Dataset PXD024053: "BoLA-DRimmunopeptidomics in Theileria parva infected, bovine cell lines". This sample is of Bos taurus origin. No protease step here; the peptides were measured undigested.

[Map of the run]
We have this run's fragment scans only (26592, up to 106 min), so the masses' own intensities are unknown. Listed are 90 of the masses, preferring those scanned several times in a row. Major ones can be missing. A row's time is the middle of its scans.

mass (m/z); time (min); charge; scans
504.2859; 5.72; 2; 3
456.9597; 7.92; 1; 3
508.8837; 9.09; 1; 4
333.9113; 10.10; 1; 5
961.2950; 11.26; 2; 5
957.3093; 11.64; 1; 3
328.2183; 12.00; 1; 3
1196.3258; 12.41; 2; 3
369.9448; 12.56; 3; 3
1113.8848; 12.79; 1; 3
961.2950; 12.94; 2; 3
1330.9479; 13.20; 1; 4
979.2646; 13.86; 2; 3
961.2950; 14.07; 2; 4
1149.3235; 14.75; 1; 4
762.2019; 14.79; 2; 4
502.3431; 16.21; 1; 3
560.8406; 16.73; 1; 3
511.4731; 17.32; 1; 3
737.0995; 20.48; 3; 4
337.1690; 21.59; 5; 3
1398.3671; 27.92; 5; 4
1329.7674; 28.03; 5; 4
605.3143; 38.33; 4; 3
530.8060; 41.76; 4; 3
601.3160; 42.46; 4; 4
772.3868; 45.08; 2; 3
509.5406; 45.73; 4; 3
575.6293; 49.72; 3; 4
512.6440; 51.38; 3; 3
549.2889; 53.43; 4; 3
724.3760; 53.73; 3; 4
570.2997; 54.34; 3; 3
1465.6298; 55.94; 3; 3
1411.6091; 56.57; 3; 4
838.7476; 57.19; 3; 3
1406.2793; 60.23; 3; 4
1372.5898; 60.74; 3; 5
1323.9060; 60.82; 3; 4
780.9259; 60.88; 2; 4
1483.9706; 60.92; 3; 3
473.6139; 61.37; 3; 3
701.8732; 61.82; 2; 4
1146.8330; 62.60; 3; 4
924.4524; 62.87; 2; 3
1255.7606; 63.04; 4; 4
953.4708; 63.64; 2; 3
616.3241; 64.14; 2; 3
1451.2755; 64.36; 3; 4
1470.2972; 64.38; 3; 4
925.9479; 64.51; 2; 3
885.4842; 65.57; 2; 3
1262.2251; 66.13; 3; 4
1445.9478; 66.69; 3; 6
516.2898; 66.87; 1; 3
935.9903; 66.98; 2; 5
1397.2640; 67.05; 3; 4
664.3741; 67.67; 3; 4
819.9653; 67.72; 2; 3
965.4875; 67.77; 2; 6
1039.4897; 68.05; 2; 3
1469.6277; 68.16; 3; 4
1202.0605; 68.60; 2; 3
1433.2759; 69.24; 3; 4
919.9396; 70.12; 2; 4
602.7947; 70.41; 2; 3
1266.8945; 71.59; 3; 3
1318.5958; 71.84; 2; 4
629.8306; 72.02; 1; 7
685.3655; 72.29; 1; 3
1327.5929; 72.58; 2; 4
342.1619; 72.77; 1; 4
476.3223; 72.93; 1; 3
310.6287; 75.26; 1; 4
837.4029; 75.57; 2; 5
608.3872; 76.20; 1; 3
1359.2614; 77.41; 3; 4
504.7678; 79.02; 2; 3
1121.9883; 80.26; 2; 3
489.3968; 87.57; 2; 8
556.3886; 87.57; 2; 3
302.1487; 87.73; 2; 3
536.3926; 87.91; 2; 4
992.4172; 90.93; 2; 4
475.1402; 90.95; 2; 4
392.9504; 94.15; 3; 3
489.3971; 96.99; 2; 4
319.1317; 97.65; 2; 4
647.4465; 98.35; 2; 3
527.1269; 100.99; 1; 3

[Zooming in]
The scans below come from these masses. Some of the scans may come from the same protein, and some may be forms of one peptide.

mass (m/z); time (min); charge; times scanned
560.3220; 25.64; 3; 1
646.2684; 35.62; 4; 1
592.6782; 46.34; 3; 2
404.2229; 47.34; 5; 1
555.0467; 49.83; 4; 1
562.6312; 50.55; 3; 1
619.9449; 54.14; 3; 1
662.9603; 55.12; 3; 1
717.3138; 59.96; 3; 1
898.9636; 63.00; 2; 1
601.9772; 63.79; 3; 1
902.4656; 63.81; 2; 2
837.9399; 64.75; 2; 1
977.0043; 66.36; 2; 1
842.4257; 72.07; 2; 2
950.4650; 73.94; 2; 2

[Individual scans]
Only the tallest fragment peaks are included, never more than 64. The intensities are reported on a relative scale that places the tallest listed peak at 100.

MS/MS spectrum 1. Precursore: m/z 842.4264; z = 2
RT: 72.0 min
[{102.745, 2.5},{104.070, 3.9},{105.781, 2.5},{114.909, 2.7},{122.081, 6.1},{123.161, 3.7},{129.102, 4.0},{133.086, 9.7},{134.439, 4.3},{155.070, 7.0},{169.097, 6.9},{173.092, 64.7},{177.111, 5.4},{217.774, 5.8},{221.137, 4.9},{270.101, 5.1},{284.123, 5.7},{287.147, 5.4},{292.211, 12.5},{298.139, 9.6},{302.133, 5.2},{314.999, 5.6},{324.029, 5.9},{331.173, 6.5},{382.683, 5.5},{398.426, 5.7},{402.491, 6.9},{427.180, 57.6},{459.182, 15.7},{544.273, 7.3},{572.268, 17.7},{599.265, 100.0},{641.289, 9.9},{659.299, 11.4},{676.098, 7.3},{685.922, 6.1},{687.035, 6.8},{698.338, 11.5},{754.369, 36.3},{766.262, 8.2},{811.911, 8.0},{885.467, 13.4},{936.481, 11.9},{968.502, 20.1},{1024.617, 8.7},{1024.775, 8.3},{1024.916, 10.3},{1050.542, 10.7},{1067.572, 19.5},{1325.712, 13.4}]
Matched peaks: y2 +PG (173.092), y3 +E (302.133), y6 +PAE (599.265), y7 +V (698.338), b4 (459.182), b5 +I (572.268), b6 +S (659.299), b8 +IL (885.467), y3-18 (284.123), b6-18 (641.289), b7-18 (754.369), b9-18 (968.502), b10-18 (1067.572), a5 (544.273), internal PA (169.097), internal PAE (298.139), internal PAEE (427.180)
Assignment: SDQQISILTVPAEEPG (99%)

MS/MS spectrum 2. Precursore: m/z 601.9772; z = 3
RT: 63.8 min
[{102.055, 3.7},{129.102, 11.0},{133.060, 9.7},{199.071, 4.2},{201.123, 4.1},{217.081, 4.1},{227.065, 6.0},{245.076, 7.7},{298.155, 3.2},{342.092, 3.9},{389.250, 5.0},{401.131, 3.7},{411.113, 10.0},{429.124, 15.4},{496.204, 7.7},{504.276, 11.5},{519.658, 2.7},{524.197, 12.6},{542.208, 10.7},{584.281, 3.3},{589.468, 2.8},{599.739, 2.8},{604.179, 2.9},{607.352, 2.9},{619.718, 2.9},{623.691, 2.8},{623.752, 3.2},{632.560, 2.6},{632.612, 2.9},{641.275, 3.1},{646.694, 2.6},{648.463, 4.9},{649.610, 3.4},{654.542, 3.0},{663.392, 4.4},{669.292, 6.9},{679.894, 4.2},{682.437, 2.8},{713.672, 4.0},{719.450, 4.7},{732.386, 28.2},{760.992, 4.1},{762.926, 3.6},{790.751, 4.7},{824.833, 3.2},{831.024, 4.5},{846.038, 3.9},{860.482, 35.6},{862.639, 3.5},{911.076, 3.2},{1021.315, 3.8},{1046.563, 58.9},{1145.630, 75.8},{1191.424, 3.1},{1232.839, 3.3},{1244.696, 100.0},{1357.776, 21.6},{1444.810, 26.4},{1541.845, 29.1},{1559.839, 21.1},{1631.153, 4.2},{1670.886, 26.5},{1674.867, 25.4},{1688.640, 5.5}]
Matched peaks: y3 +LTR (389.250), y4 +D (504.276), y6 +EV (732.386), y7 +K (860.482), y8 +W (1046.563), y9 +V (1145.630), y10 +V (1244.696), y11 +L (1357.776), y12 +S (1444.810), y13 +D (1559.839), y14 +D (1674.867), b2 +ED (245.076), b2-18 (227.065), b3-18 (342.092), b4-18 (429.124), b5-18 (542.208), b6-18 (641.275), a1 (102.055), a2 (217.081), internal SL (201.123)
Assignment: EDDSLVVWKEVDLTR (99%)

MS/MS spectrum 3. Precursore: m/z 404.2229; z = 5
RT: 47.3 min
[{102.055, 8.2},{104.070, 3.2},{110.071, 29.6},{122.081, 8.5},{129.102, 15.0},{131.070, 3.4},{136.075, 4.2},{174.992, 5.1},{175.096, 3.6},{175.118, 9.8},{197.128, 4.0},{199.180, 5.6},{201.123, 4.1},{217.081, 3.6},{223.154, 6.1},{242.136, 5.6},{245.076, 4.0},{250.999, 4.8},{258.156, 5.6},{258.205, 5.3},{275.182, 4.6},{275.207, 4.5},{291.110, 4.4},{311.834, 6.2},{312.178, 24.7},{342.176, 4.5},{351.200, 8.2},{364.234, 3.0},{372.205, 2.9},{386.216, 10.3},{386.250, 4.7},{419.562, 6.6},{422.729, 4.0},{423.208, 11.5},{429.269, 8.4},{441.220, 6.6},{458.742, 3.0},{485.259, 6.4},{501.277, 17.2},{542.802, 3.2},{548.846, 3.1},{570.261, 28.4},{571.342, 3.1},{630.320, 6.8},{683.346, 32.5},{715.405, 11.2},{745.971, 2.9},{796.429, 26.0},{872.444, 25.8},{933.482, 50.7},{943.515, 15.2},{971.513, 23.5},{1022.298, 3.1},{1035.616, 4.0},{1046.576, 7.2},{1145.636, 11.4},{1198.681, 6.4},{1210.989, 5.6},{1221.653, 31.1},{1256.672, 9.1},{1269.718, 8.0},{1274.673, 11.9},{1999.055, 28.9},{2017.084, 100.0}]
Matched peaks: y1 +R (175.118), y2 +H (312.178), y3 +E (441.220), y4 +E (570.261), y5 +I (683.346), y5^2+ (342.176), y6 +L (796.429), y7 +H (933.482), y7^3+ (311.834), y8 +I (1046.576), y9 +V (1145.636), y10 +E (1274.673), b2 +RT (258.156), b3 +K (386.250), b4 +D (501.277), b5 +E (630.320), b6^2+ +L (372.205), b7 +E (872.444), b8 +V (971.513), b9^2+ +I (542.802), b10 +H (1221.653), y3-18 (423.208), y10-18 (1256.672), b4-18^2+ (242.136), b12-18^2+ (715.405), a8 (943.515), parent (2017.084), internal DE-28 (217.081), internal DE (245.076), internal IHL (364.234), internal LIEE (485.259), immonium E (102.055), immonium H (110.071)
Assignment: RTKDELEVIHLIEEHR (99%)

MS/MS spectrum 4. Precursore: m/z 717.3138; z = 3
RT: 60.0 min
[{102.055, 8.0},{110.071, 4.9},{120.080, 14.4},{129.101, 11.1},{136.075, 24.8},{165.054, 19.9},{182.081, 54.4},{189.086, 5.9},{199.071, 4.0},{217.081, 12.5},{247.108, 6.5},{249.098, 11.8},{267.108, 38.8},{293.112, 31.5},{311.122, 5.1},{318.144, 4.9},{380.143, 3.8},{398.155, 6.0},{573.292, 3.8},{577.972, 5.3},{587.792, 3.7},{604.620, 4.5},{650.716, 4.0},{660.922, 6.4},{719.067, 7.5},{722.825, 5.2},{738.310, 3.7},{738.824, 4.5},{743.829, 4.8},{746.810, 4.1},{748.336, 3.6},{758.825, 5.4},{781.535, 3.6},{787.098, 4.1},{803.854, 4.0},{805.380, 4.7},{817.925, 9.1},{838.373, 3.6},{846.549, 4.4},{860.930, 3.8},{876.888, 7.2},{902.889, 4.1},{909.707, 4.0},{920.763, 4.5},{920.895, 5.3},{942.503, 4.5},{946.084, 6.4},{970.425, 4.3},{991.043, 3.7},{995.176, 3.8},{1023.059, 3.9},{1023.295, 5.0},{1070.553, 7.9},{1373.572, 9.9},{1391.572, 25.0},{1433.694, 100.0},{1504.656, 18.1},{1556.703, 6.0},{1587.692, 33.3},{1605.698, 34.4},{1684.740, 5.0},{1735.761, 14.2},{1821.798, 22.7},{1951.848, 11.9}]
Matched peaks: y1 +Y (182.081), y2 +E (311.122), y3 +S (398.155), b2 +EH (267.108), b8 (970.425), b11 +YEE (1391.572), b12 +I (1504.656), b13 +T (1605.698), b14^2+ +F (876.888), y2-18 (293.112), y3-18 (380.143), b2-18 (249.098), b11-18 (1373.572), b12-18^2+ (743.829), b13-18 (1587.692), b15-18 (1821.798), a1 (102.055), internal SE-28 (189.086), internal SE-18 (199.071), internal SE (217.081), immonium H (110.071), immonium F (120.080), immonium Y (136.075)
Assignment: EHPDEYKAYEEITFSEY (99%)

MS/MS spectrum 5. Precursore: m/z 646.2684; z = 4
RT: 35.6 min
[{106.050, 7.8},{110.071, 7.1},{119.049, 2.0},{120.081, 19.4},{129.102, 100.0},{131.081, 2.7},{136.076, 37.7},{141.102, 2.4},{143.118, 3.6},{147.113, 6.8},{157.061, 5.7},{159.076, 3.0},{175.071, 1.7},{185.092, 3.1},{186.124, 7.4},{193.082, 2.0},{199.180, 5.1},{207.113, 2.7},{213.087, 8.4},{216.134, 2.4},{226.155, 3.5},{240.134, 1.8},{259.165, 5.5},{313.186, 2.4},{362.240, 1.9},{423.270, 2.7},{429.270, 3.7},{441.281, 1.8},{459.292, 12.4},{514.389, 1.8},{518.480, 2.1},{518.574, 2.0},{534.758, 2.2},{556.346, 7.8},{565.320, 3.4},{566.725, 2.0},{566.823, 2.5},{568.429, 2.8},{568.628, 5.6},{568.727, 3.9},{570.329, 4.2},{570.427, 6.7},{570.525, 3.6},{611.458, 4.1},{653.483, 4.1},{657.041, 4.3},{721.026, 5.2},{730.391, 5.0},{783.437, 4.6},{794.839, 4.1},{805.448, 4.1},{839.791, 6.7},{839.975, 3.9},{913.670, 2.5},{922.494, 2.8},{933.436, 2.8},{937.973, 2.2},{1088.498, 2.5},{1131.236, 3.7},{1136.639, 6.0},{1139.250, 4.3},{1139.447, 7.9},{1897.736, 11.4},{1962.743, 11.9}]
Matched peaks: nothing assigned
Assignment: unidentified

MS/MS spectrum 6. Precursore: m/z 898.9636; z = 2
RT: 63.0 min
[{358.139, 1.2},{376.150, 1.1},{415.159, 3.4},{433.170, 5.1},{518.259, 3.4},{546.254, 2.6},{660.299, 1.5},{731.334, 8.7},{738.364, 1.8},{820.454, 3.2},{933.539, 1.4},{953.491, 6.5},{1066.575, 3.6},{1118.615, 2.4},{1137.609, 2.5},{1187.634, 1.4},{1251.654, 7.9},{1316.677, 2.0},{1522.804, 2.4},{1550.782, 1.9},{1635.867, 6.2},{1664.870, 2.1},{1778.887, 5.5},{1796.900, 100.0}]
Matched peaks: y6 (738.364), y8 +SK (953.491), y9 +I (1066.575), y10 +A (1137.609), y11 +N (1251.654), y14 +TGI (1522.804), b3 +[Gln->pyro-Glu]-QYT (376.150), b4 +G (433.170), b5 +I (546.254), b6 +N (660.299), b7 +A (731.334), b11 (1187.634), b12 +E (1316.677), b14 +FS (1550.782), b3-18 (358.139), b4-18 (415.159), a5 (518.259), parent (1796.900)
Assignment: [Gln->pyro-Glu]-QYTGINAISKKEFSID (90%)

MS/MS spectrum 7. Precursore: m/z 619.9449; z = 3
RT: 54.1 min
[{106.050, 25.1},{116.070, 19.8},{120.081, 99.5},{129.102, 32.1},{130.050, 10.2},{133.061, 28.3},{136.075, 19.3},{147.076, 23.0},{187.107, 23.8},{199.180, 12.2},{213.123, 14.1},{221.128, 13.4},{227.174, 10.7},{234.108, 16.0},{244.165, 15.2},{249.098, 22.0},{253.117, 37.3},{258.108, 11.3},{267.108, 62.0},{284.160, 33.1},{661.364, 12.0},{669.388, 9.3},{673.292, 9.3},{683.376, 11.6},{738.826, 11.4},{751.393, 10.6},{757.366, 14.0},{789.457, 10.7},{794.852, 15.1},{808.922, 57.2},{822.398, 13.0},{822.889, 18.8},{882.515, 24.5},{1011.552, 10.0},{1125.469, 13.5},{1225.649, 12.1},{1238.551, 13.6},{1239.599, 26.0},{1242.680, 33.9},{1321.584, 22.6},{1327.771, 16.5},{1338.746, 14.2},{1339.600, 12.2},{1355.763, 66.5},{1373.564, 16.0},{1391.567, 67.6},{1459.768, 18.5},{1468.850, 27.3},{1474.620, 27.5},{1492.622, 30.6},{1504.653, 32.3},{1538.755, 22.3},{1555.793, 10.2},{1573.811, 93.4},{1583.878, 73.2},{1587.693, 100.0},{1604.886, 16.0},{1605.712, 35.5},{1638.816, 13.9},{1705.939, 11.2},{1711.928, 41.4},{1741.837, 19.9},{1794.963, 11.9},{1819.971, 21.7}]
Against scan 4, this peptide measures about 292.11 Da lighter. Shared peaks include that scan's b2, b11, b12 and b13. Moved by the same mass: that scan's y3 to 106.050 (y1 here).
Matched peaks: y1 +S (106.050), y2 +F (253.117), b2 +EH (267.108), b11 (1391.567), b12 +I (1504.653), b13 +T (1605.712), y12-18^2+ (738.826), b2-18 (249.098), b11-18 (1373.564), b13-18 (1587.693), immonium F (120.081), immonium Y (136.075)
Assignment: EHPDEYKAYEEITFS (90%)

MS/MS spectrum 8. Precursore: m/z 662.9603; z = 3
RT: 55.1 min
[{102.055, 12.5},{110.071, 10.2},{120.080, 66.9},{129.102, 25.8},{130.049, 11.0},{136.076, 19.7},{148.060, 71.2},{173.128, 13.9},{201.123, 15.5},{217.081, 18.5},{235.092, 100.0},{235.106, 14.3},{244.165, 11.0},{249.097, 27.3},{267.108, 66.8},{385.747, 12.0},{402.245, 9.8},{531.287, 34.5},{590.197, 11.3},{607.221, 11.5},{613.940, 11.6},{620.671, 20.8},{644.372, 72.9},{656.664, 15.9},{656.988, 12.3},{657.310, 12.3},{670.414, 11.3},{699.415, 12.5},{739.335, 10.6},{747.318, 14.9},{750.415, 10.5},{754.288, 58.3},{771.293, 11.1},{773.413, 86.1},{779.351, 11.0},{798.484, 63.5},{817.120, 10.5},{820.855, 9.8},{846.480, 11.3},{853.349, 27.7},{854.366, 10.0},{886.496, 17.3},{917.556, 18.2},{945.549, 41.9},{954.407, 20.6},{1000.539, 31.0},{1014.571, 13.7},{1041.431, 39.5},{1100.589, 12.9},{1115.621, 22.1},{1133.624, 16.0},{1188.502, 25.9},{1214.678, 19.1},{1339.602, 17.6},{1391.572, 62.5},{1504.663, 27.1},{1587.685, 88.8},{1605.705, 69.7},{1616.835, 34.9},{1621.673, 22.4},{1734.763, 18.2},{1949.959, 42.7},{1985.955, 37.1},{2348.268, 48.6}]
Relative to scan 7, this peptide measures about 129.05 Da heavier. Shared peaks include scan 7's b2, b11, b12 and b13. Shifted by that mass: scan 7's y1 to 235.092 (y2 here).
Matched peaks: y1 +E (148.060), y2 +S (235.092), b2 +EH (267.108), b6 (771.293), b11 (1391.572), b12 +I (1504.663), b13 +T (1605.705), y1-18 (130.049), y2-18 (217.081), b2-18 (249.097), b13-18 (1587.685), b14-18 (1734.763), a1 (102.055), immonium H (110.071), immonium F (120.080), immonium Y (136.076)
Assignment: EHPDEYKAYEEITFSE (99%)
Another precursor seems to contribute: KDRVTVVFSTVFKDDDD, 3+, precursor 662.67. Ions: y5 (607.221), b6 (699.415), y6 (754.288), b7 (798.484), y7 (853.349), b8 (945.549), y8 (954.407), y9 (1041.431), b10 (1133.624), y10 (1188.502)

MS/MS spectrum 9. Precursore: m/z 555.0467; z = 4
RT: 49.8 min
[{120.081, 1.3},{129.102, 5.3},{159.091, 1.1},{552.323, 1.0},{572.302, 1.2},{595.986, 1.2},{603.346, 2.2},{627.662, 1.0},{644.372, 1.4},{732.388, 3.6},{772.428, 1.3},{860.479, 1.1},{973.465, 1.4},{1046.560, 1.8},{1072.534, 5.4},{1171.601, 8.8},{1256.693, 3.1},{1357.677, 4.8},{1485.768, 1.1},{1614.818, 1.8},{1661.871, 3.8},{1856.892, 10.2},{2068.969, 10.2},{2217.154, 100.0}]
Relative to scan 2, the neutral mass is about 413.25 Da heavier. Shared peaks include that scan's y6, y7 and y8.
Matched peaks: y5 (603.346), y6 +E (732.388), y7 +K (860.479), y8 +W (1046.560), b8 (973.465), b9 +V (1072.534), b10 +V (1171.601), b11 +W (1357.677), b12 +K (1485.768), b13 +E (1614.818), parent (2217.154), immonium W (159.091)
Assignment: RRTEDDSLVVWKEVDLTR (90%)

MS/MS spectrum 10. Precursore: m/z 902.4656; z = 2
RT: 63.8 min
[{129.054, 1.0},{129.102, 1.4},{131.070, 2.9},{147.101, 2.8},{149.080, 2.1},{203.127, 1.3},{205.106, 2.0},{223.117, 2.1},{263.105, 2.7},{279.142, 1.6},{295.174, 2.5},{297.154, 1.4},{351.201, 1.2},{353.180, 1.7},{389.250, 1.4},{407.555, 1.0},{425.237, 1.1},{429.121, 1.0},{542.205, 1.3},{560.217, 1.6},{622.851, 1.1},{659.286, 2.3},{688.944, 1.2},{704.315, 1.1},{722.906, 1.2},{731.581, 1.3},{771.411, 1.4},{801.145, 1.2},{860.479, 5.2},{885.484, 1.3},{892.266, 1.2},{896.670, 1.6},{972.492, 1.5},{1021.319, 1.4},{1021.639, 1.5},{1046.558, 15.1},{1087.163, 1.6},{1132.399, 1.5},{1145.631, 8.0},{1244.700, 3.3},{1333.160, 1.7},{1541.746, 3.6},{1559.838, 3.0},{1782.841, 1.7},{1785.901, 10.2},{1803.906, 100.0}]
The same neutral mass as scan 2, in a different charge state and at about the same time. Shared peaks include that scan's y3, y7, y8, y9, y10 and y13.
Matched peaks: y3 +LTR (389.250), y7 (860.479), y8 +W (1046.558), y9 +V (1145.631), y10 +V (1244.700), y10^2+ (622.851), y12^2+ +SL (722.906), y13 +D (1559.838), b5 (560.217), b6 +V (659.286), y13-18^2+ (771.411), b4-18 (429.121), b5-18 (542.205), parent (1803.906)
Assignment: EDDSLVVWKEVDLTR (99%)

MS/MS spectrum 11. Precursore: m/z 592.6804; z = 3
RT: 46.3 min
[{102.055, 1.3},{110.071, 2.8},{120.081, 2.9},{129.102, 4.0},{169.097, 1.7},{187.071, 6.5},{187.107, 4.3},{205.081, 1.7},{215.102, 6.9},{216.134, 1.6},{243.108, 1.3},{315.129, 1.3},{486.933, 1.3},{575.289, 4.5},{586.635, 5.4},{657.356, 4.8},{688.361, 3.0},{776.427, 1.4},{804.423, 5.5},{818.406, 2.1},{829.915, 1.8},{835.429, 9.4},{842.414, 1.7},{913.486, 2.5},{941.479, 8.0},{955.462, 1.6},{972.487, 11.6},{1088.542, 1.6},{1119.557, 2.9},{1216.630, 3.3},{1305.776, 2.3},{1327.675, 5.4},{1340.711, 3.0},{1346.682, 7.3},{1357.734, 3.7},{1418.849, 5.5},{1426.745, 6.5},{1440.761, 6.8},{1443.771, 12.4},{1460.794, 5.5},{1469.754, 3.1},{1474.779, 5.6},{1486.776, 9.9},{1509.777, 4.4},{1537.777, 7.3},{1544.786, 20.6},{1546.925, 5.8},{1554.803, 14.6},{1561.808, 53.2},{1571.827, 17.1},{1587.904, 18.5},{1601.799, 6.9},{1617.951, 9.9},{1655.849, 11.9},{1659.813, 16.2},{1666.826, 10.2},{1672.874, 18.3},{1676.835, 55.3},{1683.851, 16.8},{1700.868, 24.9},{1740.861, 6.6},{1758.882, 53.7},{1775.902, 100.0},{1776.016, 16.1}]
Matched peaks: y11 (1305.776), y12 +I (1418.849), y13 +Q (1546.925), y14 +A (1617.951), b14 (1587.904), parent (1776.016), immonium E (102.055), immonium H (110.071)
Assignment: GTAQIQRLIIAREHIG (70%); or KSRERKRKRSSSRD (10%)
Another sequence also explains some of the peaks.
Another precursor seems to contribute: VDSKNIFHFKINQEG, 3+, precursor 592.64. Ions: y2 (205.081), b2 (215.102), b6 (657.356), y6 (688.361), b7 (804.423), y7 (835.429), b8 (941.479), y8 (972.487), b9 (1088.542), y9 (1119.557), y11 (1346.682), b12 (1443.771), y12 (1474.779), y13 (1561.808), b13 (1571.827), y14 (1676.835), b14 (1700.868)

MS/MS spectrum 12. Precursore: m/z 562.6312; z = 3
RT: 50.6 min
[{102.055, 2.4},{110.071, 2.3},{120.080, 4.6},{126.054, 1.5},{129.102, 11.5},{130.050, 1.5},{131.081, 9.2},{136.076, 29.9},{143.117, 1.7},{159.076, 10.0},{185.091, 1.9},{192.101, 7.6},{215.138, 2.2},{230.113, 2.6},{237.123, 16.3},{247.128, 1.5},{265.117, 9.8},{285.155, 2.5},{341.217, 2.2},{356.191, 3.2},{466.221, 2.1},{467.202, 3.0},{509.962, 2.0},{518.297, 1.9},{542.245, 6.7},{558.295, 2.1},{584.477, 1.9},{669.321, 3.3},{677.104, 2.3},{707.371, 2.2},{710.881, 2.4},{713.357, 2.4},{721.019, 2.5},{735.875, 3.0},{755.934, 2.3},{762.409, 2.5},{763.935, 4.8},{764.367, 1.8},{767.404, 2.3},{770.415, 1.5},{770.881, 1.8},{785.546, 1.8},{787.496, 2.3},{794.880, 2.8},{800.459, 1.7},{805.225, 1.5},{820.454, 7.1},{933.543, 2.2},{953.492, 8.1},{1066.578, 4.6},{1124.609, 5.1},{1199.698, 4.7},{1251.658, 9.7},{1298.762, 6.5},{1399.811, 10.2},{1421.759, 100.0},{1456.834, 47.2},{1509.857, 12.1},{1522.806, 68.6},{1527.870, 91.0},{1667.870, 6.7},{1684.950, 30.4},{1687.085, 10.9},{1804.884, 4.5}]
Compared with scan 6, the neutral mass is about 111.04 Da lighter. Shared peaks include scan 6's y8, y9, y11 and y14.
Matched peaks: y2 +ID (247.128), y8 (953.492), y9 +I (1066.578), y11 +NA (1251.658), y13 +GI (1421.759), y14 +T (1522.806), b2 +YT (265.117), a2 (237.123), internal GIN (285.155), internal GINA (356.191), immonium E (102.055), immonium F (120.080), immonium Y (136.076)
Assignment: YTGINAISKKEFSID (90%)
Another precursor seems to contribute: SAAGTVAQIIRRKWE, 3+, precursor 562.65. Ions: b2 (159.076), b3 (230.113), y9 (1199.698), y10 (1298.762), y11 (1399.811), y12 (1456.834), y13 (1527.870)

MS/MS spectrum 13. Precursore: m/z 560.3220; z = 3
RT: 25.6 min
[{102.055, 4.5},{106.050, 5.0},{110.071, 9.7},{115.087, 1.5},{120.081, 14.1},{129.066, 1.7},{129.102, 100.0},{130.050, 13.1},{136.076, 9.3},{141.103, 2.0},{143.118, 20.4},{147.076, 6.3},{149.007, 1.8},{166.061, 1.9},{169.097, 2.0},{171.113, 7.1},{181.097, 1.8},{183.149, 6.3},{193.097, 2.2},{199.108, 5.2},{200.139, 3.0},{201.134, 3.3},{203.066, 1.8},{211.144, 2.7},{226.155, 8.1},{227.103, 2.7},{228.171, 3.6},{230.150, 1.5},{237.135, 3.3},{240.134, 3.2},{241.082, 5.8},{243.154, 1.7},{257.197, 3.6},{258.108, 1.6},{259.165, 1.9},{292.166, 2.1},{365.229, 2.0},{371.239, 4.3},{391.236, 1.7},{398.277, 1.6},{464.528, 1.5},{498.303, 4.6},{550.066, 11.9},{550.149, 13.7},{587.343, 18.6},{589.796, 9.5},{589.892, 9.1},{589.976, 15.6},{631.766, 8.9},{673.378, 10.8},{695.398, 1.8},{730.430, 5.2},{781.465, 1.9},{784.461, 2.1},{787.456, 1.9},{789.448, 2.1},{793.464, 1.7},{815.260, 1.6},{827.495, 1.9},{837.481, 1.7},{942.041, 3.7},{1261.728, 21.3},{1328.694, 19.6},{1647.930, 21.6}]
Matched peaks: nothing assigned
Assignment: no peptide assigned

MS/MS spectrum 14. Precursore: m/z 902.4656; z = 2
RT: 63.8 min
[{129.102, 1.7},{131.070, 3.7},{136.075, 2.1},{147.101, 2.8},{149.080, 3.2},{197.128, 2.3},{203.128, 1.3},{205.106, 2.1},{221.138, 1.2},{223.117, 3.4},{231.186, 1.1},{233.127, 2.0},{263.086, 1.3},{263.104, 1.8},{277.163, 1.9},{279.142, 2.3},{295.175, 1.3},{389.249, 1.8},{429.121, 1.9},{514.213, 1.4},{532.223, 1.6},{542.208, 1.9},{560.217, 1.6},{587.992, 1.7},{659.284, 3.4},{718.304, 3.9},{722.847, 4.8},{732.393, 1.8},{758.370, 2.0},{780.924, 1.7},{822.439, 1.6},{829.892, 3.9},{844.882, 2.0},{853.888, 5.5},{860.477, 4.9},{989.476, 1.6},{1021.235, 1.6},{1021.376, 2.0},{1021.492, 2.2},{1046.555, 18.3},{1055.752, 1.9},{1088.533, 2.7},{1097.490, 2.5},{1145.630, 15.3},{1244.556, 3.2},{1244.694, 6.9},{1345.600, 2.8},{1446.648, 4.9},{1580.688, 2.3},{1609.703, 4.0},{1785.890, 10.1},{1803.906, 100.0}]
The same precursor as scan 10 and at about the same time. Recurring here: that scan's b5, b6, y3, y7, y8, y9 and y10.
Matched peaks: y3 +LTR (389.249), y6 +EVD (732.393), y7 +K (860.477), y8 +W (1046.555), y9 +V (1145.630), y10 +V (1244.694), b5 (560.217), b6 +V (659.284), b4-18 (429.121), b5-18 (542.208), a5 (532.223), parent (1803.906)
Assignment: EDDSLVVWKEVDLTR (90%)
Another precursor seems to contribute: VPYTTFIEHPMAGVDE, 2+, precursor 903.43. Ions: b2 (197.128), y2 (263.086), y7 (718.304), b7 (822.439), b9 (1088.533), y10 (1097.490), y11 (1244.556), y12 (1345.600), y13 (1446.648), y14 (1609.703)

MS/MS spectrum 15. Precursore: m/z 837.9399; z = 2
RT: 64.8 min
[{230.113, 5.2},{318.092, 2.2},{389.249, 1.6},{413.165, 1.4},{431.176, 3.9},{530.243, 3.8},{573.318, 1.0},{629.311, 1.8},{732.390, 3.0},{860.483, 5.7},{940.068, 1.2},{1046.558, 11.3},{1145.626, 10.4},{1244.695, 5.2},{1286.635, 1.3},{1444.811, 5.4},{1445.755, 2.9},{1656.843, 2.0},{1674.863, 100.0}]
Relative to scan 2, this peptide measures about 129.04 Da lighter. Recurring here: scan 2's y3, y6, y7, y8, y9, y10 and y12.
Matched peaks: y3 +LTR (389.249), y6 +EVD (732.390), y7 +K (860.483), y8 +W (1046.558), y9 +V (1145.626), y9^2+ (573.318), y10 +V (1244.695), y12 +SL (1444.811), b3 +DDS (318.092), b4 +L (431.176), b5 +V (530.243), b6 +V (629.311), b4-18 (413.165), parent (1674.863)
Assignment: DDSLVVWKEVDLTR (99%)

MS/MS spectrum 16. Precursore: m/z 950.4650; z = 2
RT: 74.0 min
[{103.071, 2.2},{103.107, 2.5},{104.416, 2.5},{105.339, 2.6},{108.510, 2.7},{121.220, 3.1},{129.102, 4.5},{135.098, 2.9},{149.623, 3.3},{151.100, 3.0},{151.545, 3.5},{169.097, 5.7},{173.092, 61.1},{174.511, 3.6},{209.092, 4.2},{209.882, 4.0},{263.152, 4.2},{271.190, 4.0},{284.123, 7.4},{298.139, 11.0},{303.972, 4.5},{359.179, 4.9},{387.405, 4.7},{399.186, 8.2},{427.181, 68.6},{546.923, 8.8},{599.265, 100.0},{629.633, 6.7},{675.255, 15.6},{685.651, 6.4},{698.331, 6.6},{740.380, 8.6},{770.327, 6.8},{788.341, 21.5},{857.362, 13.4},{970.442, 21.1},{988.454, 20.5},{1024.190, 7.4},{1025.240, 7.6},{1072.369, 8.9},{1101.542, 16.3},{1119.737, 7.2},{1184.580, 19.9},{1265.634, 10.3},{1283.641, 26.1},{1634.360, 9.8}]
Compared with scan 1, this peptide measures about 216.08 Da heavier. Shared peaks include scan 1's y2, y6 and y7. Shifted by that mass: scan 1's b4 to 675.255 (b6 here), b5 to 788.341 (b7 here), b8 to 1101.542 (b10 here).
Matched peaks: y2 +PG (173.092), y6 (599.265), y7 +V (698.331), b6 (675.255), b7 +I (788.341), b9 +SI (988.454), b10 +L (1101.542), y3-18 (284.123), b7-18 (770.327), b8-18 (857.362), b9-18 (970.442), b11-18 (1184.580), b12-18 (1283.641), internal PA (169.097), internal PAE (298.139), internal PAEE (427.181)
Assignment: TDSDQQISILTVPAEEPG (90%)

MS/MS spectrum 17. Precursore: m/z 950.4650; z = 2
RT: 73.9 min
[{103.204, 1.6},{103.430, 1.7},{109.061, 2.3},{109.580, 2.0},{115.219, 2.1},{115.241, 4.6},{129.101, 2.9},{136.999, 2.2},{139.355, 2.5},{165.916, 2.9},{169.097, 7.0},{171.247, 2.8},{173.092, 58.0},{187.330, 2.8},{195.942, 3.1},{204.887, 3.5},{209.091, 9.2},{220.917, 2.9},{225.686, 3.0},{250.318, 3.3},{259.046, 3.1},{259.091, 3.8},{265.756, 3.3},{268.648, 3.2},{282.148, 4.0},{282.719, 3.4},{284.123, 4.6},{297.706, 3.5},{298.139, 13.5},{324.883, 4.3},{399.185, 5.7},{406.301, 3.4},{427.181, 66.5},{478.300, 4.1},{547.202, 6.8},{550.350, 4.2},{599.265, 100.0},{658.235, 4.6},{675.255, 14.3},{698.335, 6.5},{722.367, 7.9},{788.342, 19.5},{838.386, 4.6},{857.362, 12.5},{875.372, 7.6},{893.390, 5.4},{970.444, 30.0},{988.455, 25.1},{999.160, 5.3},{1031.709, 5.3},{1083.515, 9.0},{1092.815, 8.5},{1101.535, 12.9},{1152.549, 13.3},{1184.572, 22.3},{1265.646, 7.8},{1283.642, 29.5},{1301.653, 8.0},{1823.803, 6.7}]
Same precursor as scan 16 and at about the same time. Recurring here: scan 16's b6, b7, b9, b10, y2, y6 and y7.
Matched peaks: y2 +PG (173.092), y6 (599.265), y7 +V (698.335), b5 (547.202), b6 +Q (675.255), b7 +I (788.342), b8 +S (875.372), b9 +I (988.455), b10 +L (1101.535), b12 +TV (1301.653), y3-18 (284.123), b6-17 (658.235), b8-18 (857.362), b9-18 (970.444), b11-18 (1184.572), b12-18 (1283.642), internal PA (169.097), internal EE (259.091), internal PAE (298.139), internal PAEE (427.181)
Assignment: TDSDQQISILTVPAEEPG (99%)

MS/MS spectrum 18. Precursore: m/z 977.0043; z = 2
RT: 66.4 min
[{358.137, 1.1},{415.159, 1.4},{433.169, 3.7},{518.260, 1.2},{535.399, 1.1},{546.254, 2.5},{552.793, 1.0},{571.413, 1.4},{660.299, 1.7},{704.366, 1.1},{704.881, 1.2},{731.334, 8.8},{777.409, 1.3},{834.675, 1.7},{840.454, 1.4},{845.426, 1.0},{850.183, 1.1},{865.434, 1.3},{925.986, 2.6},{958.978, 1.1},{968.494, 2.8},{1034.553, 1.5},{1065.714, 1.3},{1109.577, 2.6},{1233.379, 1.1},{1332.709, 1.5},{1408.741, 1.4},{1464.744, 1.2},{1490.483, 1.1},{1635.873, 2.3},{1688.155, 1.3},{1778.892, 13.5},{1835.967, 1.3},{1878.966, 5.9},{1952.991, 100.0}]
Against scan 6, this peptide measures about 156.08 Da heavier. Recurring here: scan 6's b4, b5, b6 and b7. Shifted by that mass: scan 6's y8 to 1109.577 (y10 here).
Matched peaks: y10 (1109.577), y13^2+ +NAI (704.366), b4 (433.169), b5 +I (546.254), b6 +N (660.299), b7 +A (731.334), b16 (1778.892), b3-18 (358.137), b4-18 (415.159), a5 (518.260), parent-17^2+ (968.494), parent (1952.991)
Assignment: [Gln->pyro-Glu]-QYTGINAISKKEFSIDVG (90%)

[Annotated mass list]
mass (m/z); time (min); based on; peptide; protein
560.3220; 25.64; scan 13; unknown; -
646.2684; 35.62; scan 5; unknown; -
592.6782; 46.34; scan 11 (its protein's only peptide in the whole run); GTAQIQRLIIAREHIG (uncertain); ACADM, if the peptide is right (rests on one peptide)
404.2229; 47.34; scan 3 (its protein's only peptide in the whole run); RTKDELEVIHLIEEHR; RO60 (rests on one peptide)
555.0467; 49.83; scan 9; RRTEDDSLVVWKEVDLTR; NEK9
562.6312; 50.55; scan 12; YTGINAISKKEFSID; ACTR3
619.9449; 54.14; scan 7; EHPDEYKAYEEITFS; CHM
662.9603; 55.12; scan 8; EHPDEYKAYEEITFSE; CHM
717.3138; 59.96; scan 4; EHPDEYKAYEEITFSEY; CHM
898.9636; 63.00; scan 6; [Gln->pyro-Glu]-QYTGINAISKKEFSID; ACTR3
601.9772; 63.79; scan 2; EDDSLVVWKEVDLTR; NEK9
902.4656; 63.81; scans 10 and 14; EDDSLVVWKEVDLTR; NEK9
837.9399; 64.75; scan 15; DDSLVVWKEVDLTR; NEK9
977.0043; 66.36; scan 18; [Gln->pyro-Glu]-QYTGINAISKKEFSIDVG; ACTR3
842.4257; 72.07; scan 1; SDQQISILTVPAEEPG; CHM
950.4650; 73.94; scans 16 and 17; TDSDQQISILTVPAEEPG; CHM

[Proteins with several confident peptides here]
- Scans 1, 4, 7, 8, 16 and 17: 5 peptides of Rab proteins geranylgeranyltransferase component A (CHM, F1MS24). These scans cover residues 307-323 and 466-483 of its 653 residues.
- Scans 2, 9, 10, 14 and 15: 3 peptides of Serine/threonine-protein kinase Nek9 (NEK9, F1MM88). These scans cover residues 70-87 of its 989 residues.
- Scans 6, 12 and 18: 3 peptides of Actin-related protein 3 (ACTR3, P61157). These scans cover residues 255-272 of its 418 residues.